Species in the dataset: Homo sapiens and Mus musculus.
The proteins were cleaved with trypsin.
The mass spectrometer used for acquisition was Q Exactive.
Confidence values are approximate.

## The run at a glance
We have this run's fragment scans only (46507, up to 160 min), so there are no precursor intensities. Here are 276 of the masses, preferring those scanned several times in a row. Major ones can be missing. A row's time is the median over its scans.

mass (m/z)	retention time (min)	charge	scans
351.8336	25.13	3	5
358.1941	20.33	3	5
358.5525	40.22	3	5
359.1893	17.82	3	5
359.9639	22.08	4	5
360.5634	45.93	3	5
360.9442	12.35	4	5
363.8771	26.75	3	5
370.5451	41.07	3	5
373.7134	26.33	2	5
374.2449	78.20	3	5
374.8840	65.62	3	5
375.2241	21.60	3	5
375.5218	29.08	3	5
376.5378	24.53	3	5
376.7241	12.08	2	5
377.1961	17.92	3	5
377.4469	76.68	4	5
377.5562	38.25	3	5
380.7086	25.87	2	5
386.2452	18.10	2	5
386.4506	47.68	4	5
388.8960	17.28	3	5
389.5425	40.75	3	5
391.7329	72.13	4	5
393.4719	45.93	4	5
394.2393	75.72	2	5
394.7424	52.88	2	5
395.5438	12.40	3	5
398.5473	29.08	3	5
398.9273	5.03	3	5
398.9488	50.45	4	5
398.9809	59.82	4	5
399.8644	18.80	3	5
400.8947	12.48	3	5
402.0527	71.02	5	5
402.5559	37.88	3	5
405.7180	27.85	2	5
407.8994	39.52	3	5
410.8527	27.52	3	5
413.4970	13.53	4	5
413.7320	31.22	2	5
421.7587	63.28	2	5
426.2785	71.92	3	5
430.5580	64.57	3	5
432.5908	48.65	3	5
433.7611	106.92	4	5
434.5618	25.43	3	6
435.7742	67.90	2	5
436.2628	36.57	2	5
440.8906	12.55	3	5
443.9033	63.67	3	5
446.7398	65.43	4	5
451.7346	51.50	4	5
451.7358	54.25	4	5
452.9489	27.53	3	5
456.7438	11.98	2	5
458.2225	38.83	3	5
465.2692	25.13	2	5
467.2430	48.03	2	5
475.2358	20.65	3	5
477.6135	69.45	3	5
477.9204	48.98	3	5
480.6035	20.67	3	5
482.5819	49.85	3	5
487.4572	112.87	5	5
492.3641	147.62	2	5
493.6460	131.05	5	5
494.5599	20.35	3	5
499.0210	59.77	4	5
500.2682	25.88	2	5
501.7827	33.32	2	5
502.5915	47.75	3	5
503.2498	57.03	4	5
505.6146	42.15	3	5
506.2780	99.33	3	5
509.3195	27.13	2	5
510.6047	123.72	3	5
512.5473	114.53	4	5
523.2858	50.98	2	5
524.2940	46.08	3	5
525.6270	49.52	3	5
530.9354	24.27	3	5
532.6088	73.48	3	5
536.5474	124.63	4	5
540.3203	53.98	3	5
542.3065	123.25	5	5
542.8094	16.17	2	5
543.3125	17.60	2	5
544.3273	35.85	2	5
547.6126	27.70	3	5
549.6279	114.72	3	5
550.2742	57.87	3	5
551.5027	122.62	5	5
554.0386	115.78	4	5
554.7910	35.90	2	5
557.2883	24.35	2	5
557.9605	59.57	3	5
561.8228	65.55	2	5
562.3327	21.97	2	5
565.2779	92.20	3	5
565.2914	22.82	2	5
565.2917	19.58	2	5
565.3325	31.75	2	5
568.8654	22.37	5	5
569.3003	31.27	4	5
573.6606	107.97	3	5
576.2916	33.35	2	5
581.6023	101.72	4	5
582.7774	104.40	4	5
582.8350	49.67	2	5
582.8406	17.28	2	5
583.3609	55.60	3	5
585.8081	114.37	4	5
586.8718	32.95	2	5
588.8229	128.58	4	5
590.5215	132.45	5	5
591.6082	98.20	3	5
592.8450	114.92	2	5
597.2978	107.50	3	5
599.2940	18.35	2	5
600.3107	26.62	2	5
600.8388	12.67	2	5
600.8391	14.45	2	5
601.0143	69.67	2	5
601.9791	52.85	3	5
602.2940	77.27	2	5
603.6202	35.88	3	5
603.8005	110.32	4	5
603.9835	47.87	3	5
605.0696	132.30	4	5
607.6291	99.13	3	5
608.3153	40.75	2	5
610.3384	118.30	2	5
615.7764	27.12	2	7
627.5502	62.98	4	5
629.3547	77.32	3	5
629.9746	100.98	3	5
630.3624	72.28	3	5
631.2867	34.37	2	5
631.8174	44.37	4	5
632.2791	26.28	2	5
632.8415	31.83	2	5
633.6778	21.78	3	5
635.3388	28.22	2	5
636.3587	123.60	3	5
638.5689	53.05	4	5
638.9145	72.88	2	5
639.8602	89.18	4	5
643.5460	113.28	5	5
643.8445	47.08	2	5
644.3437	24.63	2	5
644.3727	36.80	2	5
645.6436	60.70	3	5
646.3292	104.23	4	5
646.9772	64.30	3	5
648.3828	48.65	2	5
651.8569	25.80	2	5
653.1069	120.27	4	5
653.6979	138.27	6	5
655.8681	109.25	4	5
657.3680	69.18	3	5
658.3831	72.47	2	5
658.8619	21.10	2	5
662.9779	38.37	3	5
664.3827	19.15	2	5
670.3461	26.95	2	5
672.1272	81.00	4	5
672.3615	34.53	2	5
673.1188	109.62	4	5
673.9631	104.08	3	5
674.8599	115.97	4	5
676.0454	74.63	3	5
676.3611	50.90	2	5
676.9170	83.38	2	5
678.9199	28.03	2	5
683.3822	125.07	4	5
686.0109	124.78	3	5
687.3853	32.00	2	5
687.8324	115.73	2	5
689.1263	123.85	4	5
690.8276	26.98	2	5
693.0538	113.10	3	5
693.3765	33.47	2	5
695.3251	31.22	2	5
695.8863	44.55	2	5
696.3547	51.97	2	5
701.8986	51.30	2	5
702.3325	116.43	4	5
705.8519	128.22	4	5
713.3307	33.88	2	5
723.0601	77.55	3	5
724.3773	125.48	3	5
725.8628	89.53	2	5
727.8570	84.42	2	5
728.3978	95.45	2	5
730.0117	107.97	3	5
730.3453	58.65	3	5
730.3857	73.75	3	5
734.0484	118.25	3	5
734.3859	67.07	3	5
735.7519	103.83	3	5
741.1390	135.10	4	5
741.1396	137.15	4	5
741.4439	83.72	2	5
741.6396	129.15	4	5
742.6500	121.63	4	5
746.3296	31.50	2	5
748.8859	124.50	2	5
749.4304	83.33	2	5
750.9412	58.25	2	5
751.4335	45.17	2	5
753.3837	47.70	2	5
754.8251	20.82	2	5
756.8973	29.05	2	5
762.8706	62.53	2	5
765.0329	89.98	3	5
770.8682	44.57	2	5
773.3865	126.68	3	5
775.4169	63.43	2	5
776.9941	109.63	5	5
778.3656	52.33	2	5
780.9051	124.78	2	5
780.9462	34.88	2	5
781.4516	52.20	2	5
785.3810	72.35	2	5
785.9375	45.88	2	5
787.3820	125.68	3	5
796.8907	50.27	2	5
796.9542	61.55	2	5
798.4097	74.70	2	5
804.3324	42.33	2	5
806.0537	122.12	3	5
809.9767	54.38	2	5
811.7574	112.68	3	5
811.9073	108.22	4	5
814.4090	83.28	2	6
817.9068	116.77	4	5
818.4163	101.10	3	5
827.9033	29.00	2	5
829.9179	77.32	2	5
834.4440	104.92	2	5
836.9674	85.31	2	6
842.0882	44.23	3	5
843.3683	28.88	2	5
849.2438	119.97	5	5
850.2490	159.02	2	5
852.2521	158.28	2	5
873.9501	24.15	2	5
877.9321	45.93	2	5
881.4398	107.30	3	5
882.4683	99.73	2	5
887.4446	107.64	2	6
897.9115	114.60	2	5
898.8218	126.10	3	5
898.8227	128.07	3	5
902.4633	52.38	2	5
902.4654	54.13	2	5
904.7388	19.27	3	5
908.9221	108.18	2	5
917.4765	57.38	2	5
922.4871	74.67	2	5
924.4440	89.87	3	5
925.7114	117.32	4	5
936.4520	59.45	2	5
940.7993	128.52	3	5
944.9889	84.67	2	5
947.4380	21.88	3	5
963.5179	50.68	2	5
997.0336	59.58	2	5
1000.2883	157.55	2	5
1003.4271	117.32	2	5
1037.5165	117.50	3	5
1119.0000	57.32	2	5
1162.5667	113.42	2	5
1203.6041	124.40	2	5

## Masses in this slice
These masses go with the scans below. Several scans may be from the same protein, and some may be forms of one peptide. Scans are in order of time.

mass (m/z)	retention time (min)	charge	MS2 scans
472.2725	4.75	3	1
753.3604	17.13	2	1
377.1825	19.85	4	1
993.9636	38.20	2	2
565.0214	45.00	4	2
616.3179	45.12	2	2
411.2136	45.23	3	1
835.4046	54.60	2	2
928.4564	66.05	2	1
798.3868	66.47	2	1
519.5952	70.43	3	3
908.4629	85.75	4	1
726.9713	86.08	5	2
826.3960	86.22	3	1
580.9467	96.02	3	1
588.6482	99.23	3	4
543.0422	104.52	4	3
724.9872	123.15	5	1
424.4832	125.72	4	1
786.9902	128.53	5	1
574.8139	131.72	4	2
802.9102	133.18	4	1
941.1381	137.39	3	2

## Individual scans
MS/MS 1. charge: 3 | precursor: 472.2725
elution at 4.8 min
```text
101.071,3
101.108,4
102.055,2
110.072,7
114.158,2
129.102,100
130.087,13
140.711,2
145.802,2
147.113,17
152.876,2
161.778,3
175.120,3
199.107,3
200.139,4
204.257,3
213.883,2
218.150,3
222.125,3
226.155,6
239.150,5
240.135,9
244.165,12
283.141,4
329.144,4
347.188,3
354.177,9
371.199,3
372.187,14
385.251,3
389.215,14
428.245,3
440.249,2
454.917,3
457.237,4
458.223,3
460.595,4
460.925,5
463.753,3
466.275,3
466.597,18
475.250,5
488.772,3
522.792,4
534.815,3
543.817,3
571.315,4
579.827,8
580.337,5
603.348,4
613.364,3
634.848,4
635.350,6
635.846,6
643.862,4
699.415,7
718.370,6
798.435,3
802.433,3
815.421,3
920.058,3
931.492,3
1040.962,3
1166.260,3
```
Top hit: KQKVEAQKQAEK
Match probability: 98%
Protein: Outer mitochondrial transmembrane helix translocase (ATAD1, Q8NBU5)
Ions assigned:
  101.07 Q immonium
  101.11 a1
  102.06 E immonium
  129.10 y1-H2O
  130.09 y1-NH3
  147.11 y1
  239.15 b2-H2O
  240.14 b2-NH3
  329.14 EAQ internal
  347.19 y3
  385.25 b3
  457.24 y4-H2O
  458.22 y4-NH3
  466.28 p-H2O+++
  466.60 p-NH3+++
  475.25 y4
  534.82 b9++
  571.32 y10-NH3++
  579.83 y10++
  603.35 y5
  613.36 b5
  634.85 b11++
  635.35 y11-NH3++
  635.85 y11-NH3++ iso1
  643.86 y11++
  802.43 y7
  931.49 y8

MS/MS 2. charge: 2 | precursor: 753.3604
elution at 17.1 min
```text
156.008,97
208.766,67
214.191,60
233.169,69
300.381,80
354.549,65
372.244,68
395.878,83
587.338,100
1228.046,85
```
Top hit: ATDRGSESDKHFR
Match probability: 60%
Protein: Dynamin-like GTPase OPA1, mitochondrial (OPA1, O60313), if the peptide is right
Ions assigned:
  587.34 y4

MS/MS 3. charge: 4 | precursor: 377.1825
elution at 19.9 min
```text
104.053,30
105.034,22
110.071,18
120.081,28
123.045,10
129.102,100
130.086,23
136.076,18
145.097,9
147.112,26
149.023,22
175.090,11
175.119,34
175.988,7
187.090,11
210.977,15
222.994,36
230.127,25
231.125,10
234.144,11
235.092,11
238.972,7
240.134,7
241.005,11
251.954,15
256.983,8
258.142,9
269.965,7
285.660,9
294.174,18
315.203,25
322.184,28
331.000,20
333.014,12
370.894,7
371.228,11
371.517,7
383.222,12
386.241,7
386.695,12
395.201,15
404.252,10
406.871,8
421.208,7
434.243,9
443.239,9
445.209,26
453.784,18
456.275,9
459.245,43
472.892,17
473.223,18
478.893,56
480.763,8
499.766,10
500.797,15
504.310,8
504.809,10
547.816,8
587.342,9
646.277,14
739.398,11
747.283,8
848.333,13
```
Top hit: ATDRGSESDKHFR
Match probability: 99%
Protein: Dynamin-like GTPase OPA1, mitochondrial (OPA1, O60313)
Ions assigned:
  110.07 H immonium
  120.08 F immonium
  145.10 a2
  175.12 y1
  230.13 y3++
  285.66 y4-NH3++
  294.17 y4++
  322.18 y2
  386.70 y6-NH3++
  395.20 y6++
  406.87 y10+++
  445.21 y11+++
  459.25 y3
  478.89 y12+++
  587.34 y4

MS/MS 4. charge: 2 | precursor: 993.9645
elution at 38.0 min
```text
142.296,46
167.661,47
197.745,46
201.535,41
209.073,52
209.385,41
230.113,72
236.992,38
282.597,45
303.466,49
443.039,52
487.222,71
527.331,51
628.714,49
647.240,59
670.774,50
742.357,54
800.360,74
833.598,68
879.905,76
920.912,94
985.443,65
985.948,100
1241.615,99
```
Top hit: TQEQC(+57.02)VHNETKNELEK
Match probability: 90%
Protein: Dynamin-like GTPase OPA1, mitochondrial (OPA1, O60313)
Ions assigned:
  230.11 b2
  487.22 b4
  647.24 b5
  742.36 y12-NH3++
  920.91 b15++
  985.44 p-NH3++
  985.95 p-NH3++ iso1
  1241.62 y10

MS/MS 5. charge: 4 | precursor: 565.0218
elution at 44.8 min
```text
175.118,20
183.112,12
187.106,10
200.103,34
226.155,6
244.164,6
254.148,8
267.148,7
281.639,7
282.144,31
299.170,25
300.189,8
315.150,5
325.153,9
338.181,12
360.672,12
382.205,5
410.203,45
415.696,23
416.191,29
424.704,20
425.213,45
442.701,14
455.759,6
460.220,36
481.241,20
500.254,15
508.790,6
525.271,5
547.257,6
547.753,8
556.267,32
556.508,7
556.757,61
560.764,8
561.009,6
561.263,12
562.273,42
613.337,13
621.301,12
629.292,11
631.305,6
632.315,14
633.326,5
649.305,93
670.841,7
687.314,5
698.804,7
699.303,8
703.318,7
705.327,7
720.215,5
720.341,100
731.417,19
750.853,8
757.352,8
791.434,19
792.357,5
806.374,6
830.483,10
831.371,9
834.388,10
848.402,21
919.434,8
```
Top hit: NRTQEQC(+57.02)VHNETKNELEK
Match probability: 90%
Protein: Dynamin-like GTPase OPA1, mitochondrial (OPA1, O60313)
Ions assigned:
  254.15 y6+++
  315.15 b5++
  500.25 b4
  560.76 p-NH3++++
  561.01 p-NH3++++ iso1
  561.26 p-NH3++++ iso2
  621.30 y10++
  629.29 b5
  632.32 y5
  670.84 y11++
  698.80 b11++
  699.30 b11++ iso1
  750.85 y12++
  757.35 b6
  806.37 y13-NH3++

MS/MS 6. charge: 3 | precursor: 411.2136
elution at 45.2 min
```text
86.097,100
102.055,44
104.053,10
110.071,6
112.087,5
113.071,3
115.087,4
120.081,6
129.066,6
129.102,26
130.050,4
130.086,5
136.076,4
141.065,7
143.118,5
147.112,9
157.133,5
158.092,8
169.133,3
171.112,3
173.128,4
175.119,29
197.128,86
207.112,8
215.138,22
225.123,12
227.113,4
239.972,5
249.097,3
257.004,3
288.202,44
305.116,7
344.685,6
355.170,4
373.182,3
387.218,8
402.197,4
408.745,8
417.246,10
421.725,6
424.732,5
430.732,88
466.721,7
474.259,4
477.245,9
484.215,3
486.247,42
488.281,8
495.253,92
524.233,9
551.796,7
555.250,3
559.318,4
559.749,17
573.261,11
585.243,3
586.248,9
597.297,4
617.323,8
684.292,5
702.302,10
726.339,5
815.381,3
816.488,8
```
Top hit: ELESREAELR
Match probability: 99%
Protein: MICOS complex subunit MIC25 (CHCHD6, Q9BRQ6)
Ions assigned:
  86.10 L/I immonium
  102.06 a1
  112.09 R-NH3 immonium
  158.09 y1-NH3
  175.12 y1
  215.14 a2
  225.12 b2-H2O
  288.20 y2
  355.17 ESR-H2O internal
  373.18 ESR internal
  387.22 y6++
  417.25 y3
  421.73 y7-H2O++
  430.73 y7++
  486.25 y8-H2O++
  488.28 y4
  495.25 y8++
  551.80 y9++
  597.30 b5-H2O
  617.32 y5
  726.34 b6-H2O
  815.38 b7

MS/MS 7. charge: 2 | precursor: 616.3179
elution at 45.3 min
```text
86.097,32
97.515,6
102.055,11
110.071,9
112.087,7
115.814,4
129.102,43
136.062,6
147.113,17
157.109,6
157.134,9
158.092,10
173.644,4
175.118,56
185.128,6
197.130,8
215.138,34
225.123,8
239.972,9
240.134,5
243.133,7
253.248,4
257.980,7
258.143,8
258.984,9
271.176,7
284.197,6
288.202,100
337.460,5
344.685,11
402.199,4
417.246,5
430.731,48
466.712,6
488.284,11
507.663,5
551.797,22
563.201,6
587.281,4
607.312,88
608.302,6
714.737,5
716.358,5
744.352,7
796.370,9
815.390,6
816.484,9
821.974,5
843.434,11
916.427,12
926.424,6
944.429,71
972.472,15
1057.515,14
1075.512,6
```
The same neutral mass as scan 6, at another charge and at about the same time. The peaks in common include scan 6's b7, y1, y2, y3, y4, y7++ and y9++.
Top hit: ELESREAELR
Match probability: 99%
Protein: MICOS complex subunit MIC25 (CHCHD6, Q9BRQ6)
Ions assigned:
  86.10 L/I immonium
  102.06 a1
  112.09 R-NH3 immonium
  157.11 y1-H2O
  158.09 y1-NH3
  175.12 y1
  215.14 a2
  225.12 b2-H2O
  243.13 b2
  271.18 y2-NH3
  288.20 y2
  417.25 y3
  430.73 y7++
  488.28 y4
  551.80 y9++
  607.31 p-H2O++
  716.36 a6
  744.35 b6
  815.39 b7
  843.43 y7-NH3
  926.42 b8-H2O
  944.43 b8
  972.47 y8-NH3
  1057.52 b9

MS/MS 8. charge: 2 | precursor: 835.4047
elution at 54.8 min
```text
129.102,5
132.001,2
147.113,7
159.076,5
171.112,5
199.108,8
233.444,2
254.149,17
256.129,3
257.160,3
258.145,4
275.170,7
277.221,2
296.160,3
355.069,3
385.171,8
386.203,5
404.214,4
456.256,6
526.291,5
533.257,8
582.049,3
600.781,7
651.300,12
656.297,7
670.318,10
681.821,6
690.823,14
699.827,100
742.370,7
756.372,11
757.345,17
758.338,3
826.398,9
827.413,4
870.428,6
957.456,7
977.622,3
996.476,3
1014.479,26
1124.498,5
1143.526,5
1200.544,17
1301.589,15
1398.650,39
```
Top hit: ASLPTGEGSISHEEQK
Match probability: 99%
Protein: MICOS complex subunit MIC25 (CHCHD6, Q9BRQ6)
Ions assigned:
  129.10 y1-H2O
  147.11 y1
  159.08 b2
  171.11 PT-CO internal
  199.11 PT internal
  254.15 b3-H2O
  256.13 PTG internal
  257.16 y2-H2O
  258.15 y2-NH3
  275.17 y2
  385.17 PTGE internal
  386.20 y3-H2O
  404.21 y3
  533.26 y4
  600.78 y11++
  651.30 y12++
  670.32 y5
  690.82 y13-H2O++
  699.83 y13++
  756.37 y14++
  757.35 y6
  826.40 p-H2O++
  870.43 y7
  957.46 y8
  996.48 y9-H2O
  1014.48 y9
  1143.53 y10
  1200.54 y11
  1301.59 y12
  1398.65 y13

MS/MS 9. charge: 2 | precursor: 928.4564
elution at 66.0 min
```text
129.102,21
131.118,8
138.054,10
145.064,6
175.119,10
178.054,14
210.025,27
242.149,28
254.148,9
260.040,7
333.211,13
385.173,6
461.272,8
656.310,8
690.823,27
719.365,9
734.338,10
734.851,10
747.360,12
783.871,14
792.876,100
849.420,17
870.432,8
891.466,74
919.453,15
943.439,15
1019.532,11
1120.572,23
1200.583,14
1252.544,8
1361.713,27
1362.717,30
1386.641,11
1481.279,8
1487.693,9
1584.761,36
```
Relative to scan 8, the neutral mass is about 186.10 Da heavier. Moved by the same mass: that scan's y1 to 333.21 (y3 here), y2 to 461.27 (y4 here), y4 to 719.37 (y6 here), y6 to 943.44 (y8 here), y9 to 1200.58 (y11 here).
Top hit: ASLPTGEGSISHEEQKSV
Match probability: 99%
Protein: MICOS complex subunit MIC25 (CHCHD6, Q9BRQ6)
Ions assigned:
  254.15 b3-H2O
  333.21 y3
  385.17 PTGE internal
  461.27 y4
  656.31 y12-H2O++
  719.37 y6
  783.87 y15-H2O++
  792.88 y15++
  849.42 y16++
  919.45 p-H2O++
  943.44 y8
  1200.58 y11
  1386.64 y13
  1487.69 y14
  1584.76 y15

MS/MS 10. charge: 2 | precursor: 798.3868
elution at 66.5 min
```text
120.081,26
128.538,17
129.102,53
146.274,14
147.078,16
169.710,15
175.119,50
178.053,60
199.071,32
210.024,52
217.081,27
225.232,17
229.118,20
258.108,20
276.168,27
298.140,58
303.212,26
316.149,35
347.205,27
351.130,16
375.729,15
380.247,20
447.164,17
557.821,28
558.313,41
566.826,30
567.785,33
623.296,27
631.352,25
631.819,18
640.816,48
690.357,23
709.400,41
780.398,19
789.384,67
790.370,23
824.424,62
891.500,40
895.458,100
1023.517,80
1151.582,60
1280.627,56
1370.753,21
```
Top hit: ESVEQQADSFKATR
Match probability: 99%
Protein: Dynamin-like GTPase OPA1, mitochondrial (OPA1, O60313)
Ions assigned:
  120.08 F immonium
  175.12 y1
  199.07 b2-H2O
  217.08 b2
  229.12 VE internal
  258.11 EQ internal
  276.17 y2
  298.14 b3-H2O
  316.15 b3
  347.21 y3
  567.79 y10-NH3++
  631.82 y11-H2O++
  640.82 y11++
  690.36 y12++
  709.40 y6
  789.38 p-H2O++
  824.42 y7
  895.46 y8
  1023.52 y9
  1151.58 y10
  1280.63 y11

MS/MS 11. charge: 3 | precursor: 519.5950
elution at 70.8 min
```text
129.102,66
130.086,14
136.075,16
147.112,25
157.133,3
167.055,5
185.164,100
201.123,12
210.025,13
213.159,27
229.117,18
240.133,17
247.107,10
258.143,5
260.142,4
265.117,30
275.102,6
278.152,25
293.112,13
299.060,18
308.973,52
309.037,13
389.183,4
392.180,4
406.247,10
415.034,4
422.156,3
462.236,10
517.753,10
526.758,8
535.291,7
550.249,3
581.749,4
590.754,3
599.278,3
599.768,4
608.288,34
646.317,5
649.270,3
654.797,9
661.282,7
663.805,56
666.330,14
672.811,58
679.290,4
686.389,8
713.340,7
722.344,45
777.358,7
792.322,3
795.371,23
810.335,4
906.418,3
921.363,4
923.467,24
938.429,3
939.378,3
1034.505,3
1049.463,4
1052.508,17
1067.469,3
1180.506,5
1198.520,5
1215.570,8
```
Top hit: IVEYEKEMEKMK
Match probability: 99%
Protein: ATP synthase peripheral stalk subunit d, mitochondrial (ATP5PD, O75947)
Ions assigned:
  129.10 y1-H2O
  130.09 y1-NH3
  136.08 Y immonium
  147.11 y1
  185.16 a2
  201.12 VE-CO internal
  213.16 b2
  229.12 VE internal
  240.13 EK-H2O internal
  258.14 EK internal
  260.14 y2-H2O
  265.12 EY-CO internal
  275.10 EY-H2O internal
  278.15 y2
  293.11 EY internal
  389.18 y6-H2O++
  392.18 VEY internal
  406.25 y3
  422.16 EYE internal
  462.24 y7++
  517.75 y8-H2O++
  526.76 y8++
  535.29 y4
  550.25 EYEK internal
  599.28 y9-H2O++
  608.29 y9++
  663.81 y10-H2O++
  666.33 y5
  672.81 y10++
  713.34 y11-H2O++
  722.34 y11++
  777.36 y6-H2O
  795.37 y6
  923.47 y7
  1034.51 y8-H2O
  1052.51 y8
  1215.57 y9

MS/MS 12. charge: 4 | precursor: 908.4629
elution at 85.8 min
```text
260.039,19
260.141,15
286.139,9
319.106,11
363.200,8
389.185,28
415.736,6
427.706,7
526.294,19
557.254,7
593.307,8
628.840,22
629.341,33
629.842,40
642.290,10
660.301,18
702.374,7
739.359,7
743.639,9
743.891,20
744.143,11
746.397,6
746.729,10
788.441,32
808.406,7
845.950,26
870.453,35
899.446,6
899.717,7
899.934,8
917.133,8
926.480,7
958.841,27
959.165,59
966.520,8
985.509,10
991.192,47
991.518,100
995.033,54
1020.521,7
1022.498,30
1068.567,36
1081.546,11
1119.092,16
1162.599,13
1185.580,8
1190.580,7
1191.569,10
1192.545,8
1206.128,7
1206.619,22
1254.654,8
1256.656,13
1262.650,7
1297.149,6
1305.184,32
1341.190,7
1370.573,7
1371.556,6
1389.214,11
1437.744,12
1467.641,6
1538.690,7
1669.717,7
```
Top hit: MKEPSSPPPAPTSSTFGLQDGNLRAPHKESTLPR
Match probability: 99%
Protein: MICOS complex subunit MIC25 (CHCHD6, Q9BRQ6)
Ions assigned:
  260.14 b2
  286.14 PTS internal
  363.20 PPPA internal
  389.19 b3
  415.74 y7++
  427.71 b8++
  642.29 b6-H2O
  660.30 b6
  702.37 y6
  746.40 y20+++
  746.73 y20+++ iso1
  788.44 y14++
  845.95 y15++
  870.45 y24+++
  926.48 y26+++
  958.84 y27+++
  966.52 y17++
  991.19 y28+++
  991.52 y28+++ iso1
  995.03 y18++
  1022.50 b10
  1068.57 y19++
  1081.55 y31+++
  1119.09 y20++
  1162.60 y21++
  1206.13 y22++
  1256.66 y23++
  1305.18 y24++
  1389.21 y26++
  1437.74 y27++

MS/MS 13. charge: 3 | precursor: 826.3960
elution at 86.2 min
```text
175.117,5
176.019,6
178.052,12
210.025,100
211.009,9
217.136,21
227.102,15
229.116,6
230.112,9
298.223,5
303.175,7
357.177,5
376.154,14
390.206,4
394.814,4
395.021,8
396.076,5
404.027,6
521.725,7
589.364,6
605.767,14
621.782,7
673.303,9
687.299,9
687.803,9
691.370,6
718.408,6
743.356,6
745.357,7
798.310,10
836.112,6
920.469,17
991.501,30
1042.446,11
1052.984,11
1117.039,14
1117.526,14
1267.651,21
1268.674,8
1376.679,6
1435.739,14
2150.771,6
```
Top hit: MLKC(+57.02)NEEHPAYLASDEITTVR
Match probability: 99%
Protein: Dynamin-like GTPase OPA1, mitochondrial (OPA1, O60313)
Ions assigned:
  175.12 y1
  217.14 a2
  521.73 b8++
  589.36 y5
  605.77 b10++
  687.30 b11++
  687.80 b11++ iso1
  718.41 y6
  920.47 y8
  991.50 y9
  1042.45 b8
  1052.98 y18++
  1117.04 y19++
  1267.65 y11
  1435.74 y13

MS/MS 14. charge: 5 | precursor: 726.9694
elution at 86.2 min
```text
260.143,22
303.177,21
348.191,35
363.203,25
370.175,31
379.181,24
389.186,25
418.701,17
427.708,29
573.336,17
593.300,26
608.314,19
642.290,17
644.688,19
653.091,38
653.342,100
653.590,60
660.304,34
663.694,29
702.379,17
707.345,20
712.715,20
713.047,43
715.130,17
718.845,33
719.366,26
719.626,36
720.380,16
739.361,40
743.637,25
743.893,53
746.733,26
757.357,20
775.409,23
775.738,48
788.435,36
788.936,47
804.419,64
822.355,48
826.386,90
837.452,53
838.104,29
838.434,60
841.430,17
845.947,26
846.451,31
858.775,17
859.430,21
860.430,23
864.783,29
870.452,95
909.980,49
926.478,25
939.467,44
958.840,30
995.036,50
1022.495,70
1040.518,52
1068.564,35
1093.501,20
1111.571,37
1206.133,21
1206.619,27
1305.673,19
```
Same neutral mass as scan 12, at another charge. Recurring here: scan 12's y14++, y15++, y18++, y19++, y22++, y24+++, y26+++ and y27+++.
Top hit: MKEPSSPPPAPTSSTFGLQDGNLRAPHKESTLPR
Match probability: 99%
Protein: MICOS complex subunit MIC25 (CHCHD6, Q9BRQ6)
Ions assigned:
  260.14 b2
  363.20 PPPA internal
  370.18 b7-H2O++
  379.18 b7++
  389.19 b3
  418.70 b8-H2O++
  427.71 b8++
  573.34 y5
  642.29 b6-H2O
  644.69 y17+++
  660.30 b6
  663.69 y18+++
  702.38 y6
  712.72 y19+++
  713.05 y19+++ iso1
  739.36 b15-H2O++
  757.36 b7
  775.41 y21+++
  775.74 y21+++ iso1
  788.44 y14++
  788.94 y14++ iso1
  804.42 y22+++
  837.45 y15-NH3++
  838.10 y23+++
  838.43 y23+++ iso1
  845.95 y15++
  846.45 y15++ iso1
  870.45 y24+++
  909.98 y16++
  926.48 y26+++
  958.84 y27+++
  995.04 y18++
  1022.50 b10
  1068.56 y19++
  1206.13 y22++
Likely also present: AGAGSATLSMAYAGAR, 2+, precursor 727.86. Ions: y3 303.18, y6 608.31, y8 826.39, y9 939.47, y10 1040.52

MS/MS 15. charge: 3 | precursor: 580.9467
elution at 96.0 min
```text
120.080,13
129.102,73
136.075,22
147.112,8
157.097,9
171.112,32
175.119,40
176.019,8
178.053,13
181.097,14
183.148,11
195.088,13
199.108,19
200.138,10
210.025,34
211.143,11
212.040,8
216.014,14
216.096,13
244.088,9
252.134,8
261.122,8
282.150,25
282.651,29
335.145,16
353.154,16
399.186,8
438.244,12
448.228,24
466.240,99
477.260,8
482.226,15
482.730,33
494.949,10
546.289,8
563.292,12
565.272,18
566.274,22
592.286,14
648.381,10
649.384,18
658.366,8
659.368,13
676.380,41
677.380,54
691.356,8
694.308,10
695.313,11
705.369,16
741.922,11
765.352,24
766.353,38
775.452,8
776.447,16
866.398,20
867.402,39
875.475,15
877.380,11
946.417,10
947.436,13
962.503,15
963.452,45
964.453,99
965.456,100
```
Top hit: GVNEDTYSGILDCARK
Match probability: 90%
Protein: Mitochondrial glutamate carrier 1 (SLC25A22, Q9H936)
Ions assigned:
  129.10 a2
  136.08 Y immonium
  147.11 y1
  157.10 b2
  438.24 y8++
  477.26 y4
  563.29 y10++
  592.29 y5
  705.37 y6
  875.48 y8
  962.50 y9

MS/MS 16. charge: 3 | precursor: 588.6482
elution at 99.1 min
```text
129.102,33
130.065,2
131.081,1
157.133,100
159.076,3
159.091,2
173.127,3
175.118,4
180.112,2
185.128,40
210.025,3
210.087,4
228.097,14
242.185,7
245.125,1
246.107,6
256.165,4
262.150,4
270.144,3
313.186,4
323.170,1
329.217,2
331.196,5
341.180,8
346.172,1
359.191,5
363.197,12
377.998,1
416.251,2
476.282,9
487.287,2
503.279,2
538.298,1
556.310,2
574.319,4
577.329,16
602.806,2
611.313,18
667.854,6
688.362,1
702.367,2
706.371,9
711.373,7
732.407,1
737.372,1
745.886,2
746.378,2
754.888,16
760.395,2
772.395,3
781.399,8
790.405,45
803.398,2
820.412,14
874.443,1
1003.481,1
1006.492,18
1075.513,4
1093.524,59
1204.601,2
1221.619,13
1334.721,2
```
Top hit: AIASSLKSWNETLTSR
Match probability: 99%
Protein: ATP synthase peripheral stalk subunit d, mitochondrial (ATP5PD, O75947)
Ions assigned:
  131.08 AS-CO internal
  157.13 a2
  159.08 AS internal
  159.09 W immonium
  175.12 y1
  185.13 b2
  228.10 ASS-H2O internal
  242.19 LK internal
  245.13 y2-NH3
  246.11 ASS internal
  256.17 b3
  262.15 y2
  329.22 SLK internal
  346.17 y3-NH3
  359.19 IASS internal
  363.20 y3
  416.25 SSLK internal
  476.28 y4
  577.33 y5
  611.31 y10++
  667.85 y11++
  688.36 y6-H2O
  702.37 y12-H2O++
  706.37 y6
  711.37 y12++
  745.89 y13-H2O++
  746.38 y13-NH3++
  754.89 y13++
  781.40 y14-H2O++
  790.41 y14++
  820.41 y7
  1006.49 y8
  1075.51 y9-H2O
  1093.52 y9
  1204.60 y10-NH3
  1221.62 y10

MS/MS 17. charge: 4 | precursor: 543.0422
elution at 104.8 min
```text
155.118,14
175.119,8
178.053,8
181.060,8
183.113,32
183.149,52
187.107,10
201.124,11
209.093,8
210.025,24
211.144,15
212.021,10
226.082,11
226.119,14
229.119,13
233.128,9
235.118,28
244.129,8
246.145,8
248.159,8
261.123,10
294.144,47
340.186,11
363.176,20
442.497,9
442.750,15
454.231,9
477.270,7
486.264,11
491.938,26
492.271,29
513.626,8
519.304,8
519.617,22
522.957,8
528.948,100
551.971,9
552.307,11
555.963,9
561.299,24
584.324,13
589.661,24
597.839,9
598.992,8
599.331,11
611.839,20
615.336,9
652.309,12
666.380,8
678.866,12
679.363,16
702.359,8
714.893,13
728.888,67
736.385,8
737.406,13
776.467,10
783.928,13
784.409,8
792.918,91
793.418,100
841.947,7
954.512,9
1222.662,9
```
Top hit: LDKKKYPYWPHQPIENL
Match probability: 99%
Protein: ATP synthase peripheral stalk subunit d, mitochondrial (ATP5PD, O75947)
Ions assigned:
  201.12 a2
  229.12 b2
  246.15 y2
  340.19 b3-NH3
  363.18 PHQ internal
  454.23 PIEN internal
  486.26 b11+++
  528.95 b12+++
  561.30 b13+++
  598.99 b14+++
  599.33 b14+++ iso1
  611.84 b9++
  702.36 PHQPIE internal
  728.89 b11++
  776.47 b6
  784.41 b12-NH3++
  792.92 b12++
  793.42 b12++ iso1
  1222.66 b9

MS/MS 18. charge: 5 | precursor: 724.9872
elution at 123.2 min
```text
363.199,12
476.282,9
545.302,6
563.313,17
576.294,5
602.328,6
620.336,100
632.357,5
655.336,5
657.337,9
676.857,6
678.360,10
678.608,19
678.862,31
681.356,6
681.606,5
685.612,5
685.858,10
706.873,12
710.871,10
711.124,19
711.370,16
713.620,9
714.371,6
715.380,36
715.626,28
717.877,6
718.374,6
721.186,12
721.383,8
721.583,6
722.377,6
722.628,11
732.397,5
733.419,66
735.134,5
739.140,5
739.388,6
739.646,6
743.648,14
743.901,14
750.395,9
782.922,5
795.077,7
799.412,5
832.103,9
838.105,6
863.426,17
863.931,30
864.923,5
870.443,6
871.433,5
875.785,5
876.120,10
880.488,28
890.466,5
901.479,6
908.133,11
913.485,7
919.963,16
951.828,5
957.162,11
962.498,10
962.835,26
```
Top hit: TIDWVAFAEIIPQNQKAIASSLKSWNETLTSR via the M+3 peak
Match probability: 30%
Protein: ATP synthase peripheral stalk subunit d, mitochondrial (ATP5PD, O75947), if the peptide is right
Ions assigned:
  363.20 y3
  476.28 y4
  711.37 y12++

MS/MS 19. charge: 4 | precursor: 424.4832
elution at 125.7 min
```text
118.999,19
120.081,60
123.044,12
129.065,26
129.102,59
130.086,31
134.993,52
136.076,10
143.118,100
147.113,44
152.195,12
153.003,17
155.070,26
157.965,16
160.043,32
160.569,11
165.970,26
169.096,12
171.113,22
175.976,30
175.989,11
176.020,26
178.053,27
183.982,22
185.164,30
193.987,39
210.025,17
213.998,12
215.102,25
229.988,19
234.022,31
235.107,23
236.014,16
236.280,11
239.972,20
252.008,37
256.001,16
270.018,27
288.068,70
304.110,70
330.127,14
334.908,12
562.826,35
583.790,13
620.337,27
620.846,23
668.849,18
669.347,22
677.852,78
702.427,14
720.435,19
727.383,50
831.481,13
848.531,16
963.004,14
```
Top hit: AGLVDDFEKKFNALK
Match probability: 99%
Protein: ATP synthase peripheral stalk subunit d, mitochondrial (ATP5PD, O75947)
Ions assigned:
  120.08 F immonium
  129.07 b2
  129.10 y1-H2O
  130.09 y1-NH3
  147.11 y1
  330.13 VDD internal
  562.83 y9++
  620.34 y10++
  668.85 y11-H2O++
  669.35 y11-H2O++ iso1
  677.85 y11++
  720.44 y6
  727.38 y12++
  848.53 y7

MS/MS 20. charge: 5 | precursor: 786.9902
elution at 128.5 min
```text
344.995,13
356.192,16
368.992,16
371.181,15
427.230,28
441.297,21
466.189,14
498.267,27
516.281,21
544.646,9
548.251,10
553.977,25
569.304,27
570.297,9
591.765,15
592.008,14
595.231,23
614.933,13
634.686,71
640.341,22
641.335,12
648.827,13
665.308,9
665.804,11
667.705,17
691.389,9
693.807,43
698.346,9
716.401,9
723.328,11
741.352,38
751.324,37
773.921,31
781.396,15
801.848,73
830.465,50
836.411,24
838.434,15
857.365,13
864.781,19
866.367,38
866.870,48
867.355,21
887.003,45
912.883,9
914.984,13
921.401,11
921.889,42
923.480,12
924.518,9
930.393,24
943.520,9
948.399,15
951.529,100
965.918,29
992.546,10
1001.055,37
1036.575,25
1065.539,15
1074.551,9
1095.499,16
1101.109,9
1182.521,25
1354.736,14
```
Top hit: LILKNENVDRHVDLLEVAQETDGFSGSDLKEMC(+57.02)R
Match probability: 99%
Protein: Outer mitochondrial transmembrane helix translocase (ATAD1, Q8NBU5)
Ions assigned:
  466.19 y3
  516.28 b13+++
  548.25 y9++
  553.98 b14+++
  591.77 y10++
  595.23 y4
  634.69 b16+++
  665.31 y11++
  665.80 y11++ iso1
  667.71 b17+++
  691.39 b18+++
  693.81 y12++
  716.40 b12++
  723.33 y5
  751.32 y13++
  773.92 b13++
  801.85 y14++
  830.47 b14++
  836.41 y6
  857.37 y15-H2O++
  866.37 y15++
  866.87 y15++ iso1
  887.00 b15++
  921.40 y16-H2O++
  921.89 y16-NH3++
  930.39 y16++
  951.53 b16++
  965.92 y17++
  992.55 b17-NH3++
  1001.06 b17++
  1036.58 b18++
  1095.50 y9
  1182.52 y10

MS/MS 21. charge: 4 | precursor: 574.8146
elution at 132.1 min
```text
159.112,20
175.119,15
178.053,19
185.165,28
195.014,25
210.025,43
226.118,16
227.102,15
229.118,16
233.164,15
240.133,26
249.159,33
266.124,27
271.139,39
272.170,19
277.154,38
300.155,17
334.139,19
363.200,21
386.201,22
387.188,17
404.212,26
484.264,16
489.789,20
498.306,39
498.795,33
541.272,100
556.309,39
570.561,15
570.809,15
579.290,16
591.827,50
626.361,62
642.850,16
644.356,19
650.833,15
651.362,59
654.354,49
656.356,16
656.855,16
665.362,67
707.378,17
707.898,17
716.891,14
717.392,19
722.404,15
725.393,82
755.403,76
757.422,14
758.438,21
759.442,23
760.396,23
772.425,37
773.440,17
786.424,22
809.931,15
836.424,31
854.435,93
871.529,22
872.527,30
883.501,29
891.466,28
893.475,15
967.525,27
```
Top hit: VREIQEKLDAFIEALHQEK
Match probability: 99%
Protein: Dynamin-like GTPase OPA1, mitochondrial (OPA1, O60313)
Ions assigned:
  229.12 LD internal
  266.12 HQ internal
  271.14 y4++
  300.16 LDA internal
  334.14 DAF internal
  363.20 y6++
  386.20 y3-H2O
  387.19 y3-NH3
  404.21 y3
  484.26 y8++
  489.79 b8-H2O++
  498.31 b4
  498.80 b8++
  541.27 y4
  556.31 b9++
  570.56 p-NH3++++
  570.81 p-NH3++++ iso1
  591.83 b10++
  626.36 b5
  650.83 y11++
  654.35 y5
  656.36 b11-H2O++
  656.86 b11-NH3++
  665.36 b11++
  707.38 y12++
  725.39 y6
  755.40 b6
  786.42 b13++
  836.42 y7-H2O
  854.44 y7
  883.50 b7
  891.47 y15-NH3++
  967.53 y8

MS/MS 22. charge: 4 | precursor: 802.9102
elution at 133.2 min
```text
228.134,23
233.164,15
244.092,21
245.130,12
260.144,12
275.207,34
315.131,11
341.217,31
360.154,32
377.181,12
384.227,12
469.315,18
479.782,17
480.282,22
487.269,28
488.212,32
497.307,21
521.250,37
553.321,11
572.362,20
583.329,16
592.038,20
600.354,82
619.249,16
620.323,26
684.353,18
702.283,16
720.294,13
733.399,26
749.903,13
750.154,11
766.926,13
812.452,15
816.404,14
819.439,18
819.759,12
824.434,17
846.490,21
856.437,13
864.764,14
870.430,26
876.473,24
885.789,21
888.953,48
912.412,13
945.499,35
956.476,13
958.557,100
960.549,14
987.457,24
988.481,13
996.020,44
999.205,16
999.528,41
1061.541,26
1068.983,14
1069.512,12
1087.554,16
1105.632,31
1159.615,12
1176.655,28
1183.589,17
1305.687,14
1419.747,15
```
Top hit: MKNLIPFDQMTIEDLNEAFPETKLDKK
Match probability: 99%
Protein: ATP synthase peripheral stalk subunit d, mitochondrial (ATP5PD, O75947)
Ions assigned:
  228.13 NL internal
  244.09 DQ internal
  245.13 PF internal
  260.14 b2
  275.21 y2
  315.13 NEA internal
  341.22 NLI internal
  360.15 PFD internal
  469.32 KNLI internal
  479.78 y8++
  487.27 b4
  488.21 PFDQ internal
  553.32 y9++
  572.36 a5
  583.33 b5-NH3
  600.35 b5
  684.35 PETKLD internal
  766.93 y13++
  824.43 y14++
  870.43 y22+++
  888.95 y15++
  945.50 y16++
  958.56 y8
  996.02 y17++
  1061.54 y18++
  1087.55 b9
  1105.63 y9
  1176.66 y10
  1419.75 y12

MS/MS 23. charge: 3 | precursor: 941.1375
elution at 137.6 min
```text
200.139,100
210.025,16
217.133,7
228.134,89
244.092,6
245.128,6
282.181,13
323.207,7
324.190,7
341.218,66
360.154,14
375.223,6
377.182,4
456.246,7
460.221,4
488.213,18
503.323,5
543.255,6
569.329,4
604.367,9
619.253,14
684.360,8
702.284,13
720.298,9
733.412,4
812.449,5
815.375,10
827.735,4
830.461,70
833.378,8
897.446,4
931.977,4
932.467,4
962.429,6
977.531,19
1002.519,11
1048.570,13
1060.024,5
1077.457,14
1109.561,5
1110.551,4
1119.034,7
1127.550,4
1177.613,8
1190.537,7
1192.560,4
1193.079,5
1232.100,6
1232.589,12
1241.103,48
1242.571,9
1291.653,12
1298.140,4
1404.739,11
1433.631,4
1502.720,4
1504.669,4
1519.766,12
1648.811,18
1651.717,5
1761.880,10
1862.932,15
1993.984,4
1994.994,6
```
Top hit: NLIPFDQMTIEDLNEAFPETKLDK
Match probability: 99%
Protein: ATP synthase peripheral stalk subunit d, mitochondrial (ATP5PD, O75947)
Ions assigned:
  200.14 a2
  217.13 PF-CO internal
  228.13 b2
  244.09 DQ internal
  245.13 PF internal
  323.21 b3-H2O
  324.19 b3-NH3
  341.22 b3
  360.15 PFD internal
  375.22 y3
  456.25 PETK internal
  488.21 PFDQ internal
  503.32 y4
  569.33 PETKL internal
  604.37 y5
  619.25 PFDQM internal
  684.36 PETKLD internal
  720.30 PFDQMT internal
  733.41 y6
  812.45 y7-H2O
  827.74 y21+++
  830.46 y7
  931.98 y16++
  977.53 y8
  1048.57 y9
  1119.03 y19++
  1177.61 y10
  1192.56 y20++
  1232.10 y21-H2O++
  1232.59 y21-NH3++
  1241.10 y21++
  1291.65 y11
  1404.74 y12
  1502.72 y13-NH3
  1519.77 y13
  1648.81 y14
  1761.88 y15
  1862.93 y16
  1993.98 y17
  1994.99 y17 iso1

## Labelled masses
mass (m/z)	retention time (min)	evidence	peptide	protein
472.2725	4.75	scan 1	KQKVEAQKQAEK	ATAD1
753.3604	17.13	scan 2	ATDRGSESDKHFR (uncertain)	OPA1, if the peptide is right
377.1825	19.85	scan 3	ATDRGSESDKHFR	OPA1
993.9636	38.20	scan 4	TQEQC(+57.02)VHNETKNELEK	OPA1
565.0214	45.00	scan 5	NRTQEQC(+57.02)VHNETKNELEK	OPA1
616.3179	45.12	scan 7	ELESREAELR	CHCHD6
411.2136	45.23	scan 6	ELESREAELR	CHCHD6
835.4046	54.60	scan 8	ASLPTGEGSISHEEQK	CHCHD6
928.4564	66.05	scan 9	ASLPTGEGSISHEEQKSV	CHCHD6
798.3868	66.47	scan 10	ESVEQQADSFKATR	OPA1
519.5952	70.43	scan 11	IVEYEKEMEKMK	ATP5PD
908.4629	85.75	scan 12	MKEPSSPPPAPTSSTFGLQDGNLRAPHKESTLPR	CHCHD6
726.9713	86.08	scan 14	MKEPSSPPPAPTSSTFGLQDGNLRAPHKESTLPR	CHCHD6
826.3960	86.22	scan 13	MLKC(+57.02)NEEHPAYLASDEITTVR	OPA1
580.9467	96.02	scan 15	GVNEDTYSGILDCARK	SLC25A22
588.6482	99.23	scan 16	AIASSLKSWNETLTSR	ATP5PD
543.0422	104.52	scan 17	LDKKKYPYWPHQPIENL	ATP5PD
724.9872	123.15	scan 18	TIDWVAFAEIIPQNQKAIASSLKSWNETLTSR via the M+3 peak (only a guess)	ATP5PD, if the peptide is right
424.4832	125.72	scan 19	AGLVDDFEKKFNALK	ATP5PD
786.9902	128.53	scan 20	LILKNENVDRHVDLLEVAQETDGFSGSDLKEMC(+57.02)R	ATAD1
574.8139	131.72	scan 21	VREIQEKLDAFIEALHQEK	OPA1
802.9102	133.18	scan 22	MKNLIPFDQMTIEDLNEAFPETKLDKK	ATP5PD
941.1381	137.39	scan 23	NLIPFDQMTIEDLNEAFPETKLDK	ATP5PD

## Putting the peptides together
- Scans 1 and 20: 2 peptides of Outer mitochondrial transmembrane helix translocase (ATAD1, Q8NBU5). These scans cover residues 46-57 and 271-304 of its 361 residues.
- Scans 3, 4, 5, 10, 13 and 21: 6 peptides of Dynamin-like GTPase OPA1, mitochondrial (OPA1, O60313). These scans cover residues 195-207, 558-571, 780-818 and 942-960 of its 960 residues. Scan 2 may belong here too.
- Scans 6, 7, 8, 9, 12 and 14: 4 peptides of MICOS complex subunit MIC25 (CHCHD6, Q9BRQ6). These scans cover residues 38-71, 118-135 and 140-149 of its 235 residues.
- Scans 11, 16, 17, 19, 22 and 23: 6 peptides of ATP synthase peripheral stalk subunit d, mitochondrial (ATP5PD, O75947). These scans cover residues 26-41, 64-78 and 112-161 of its 161 residues. Scan 18 may belong here too.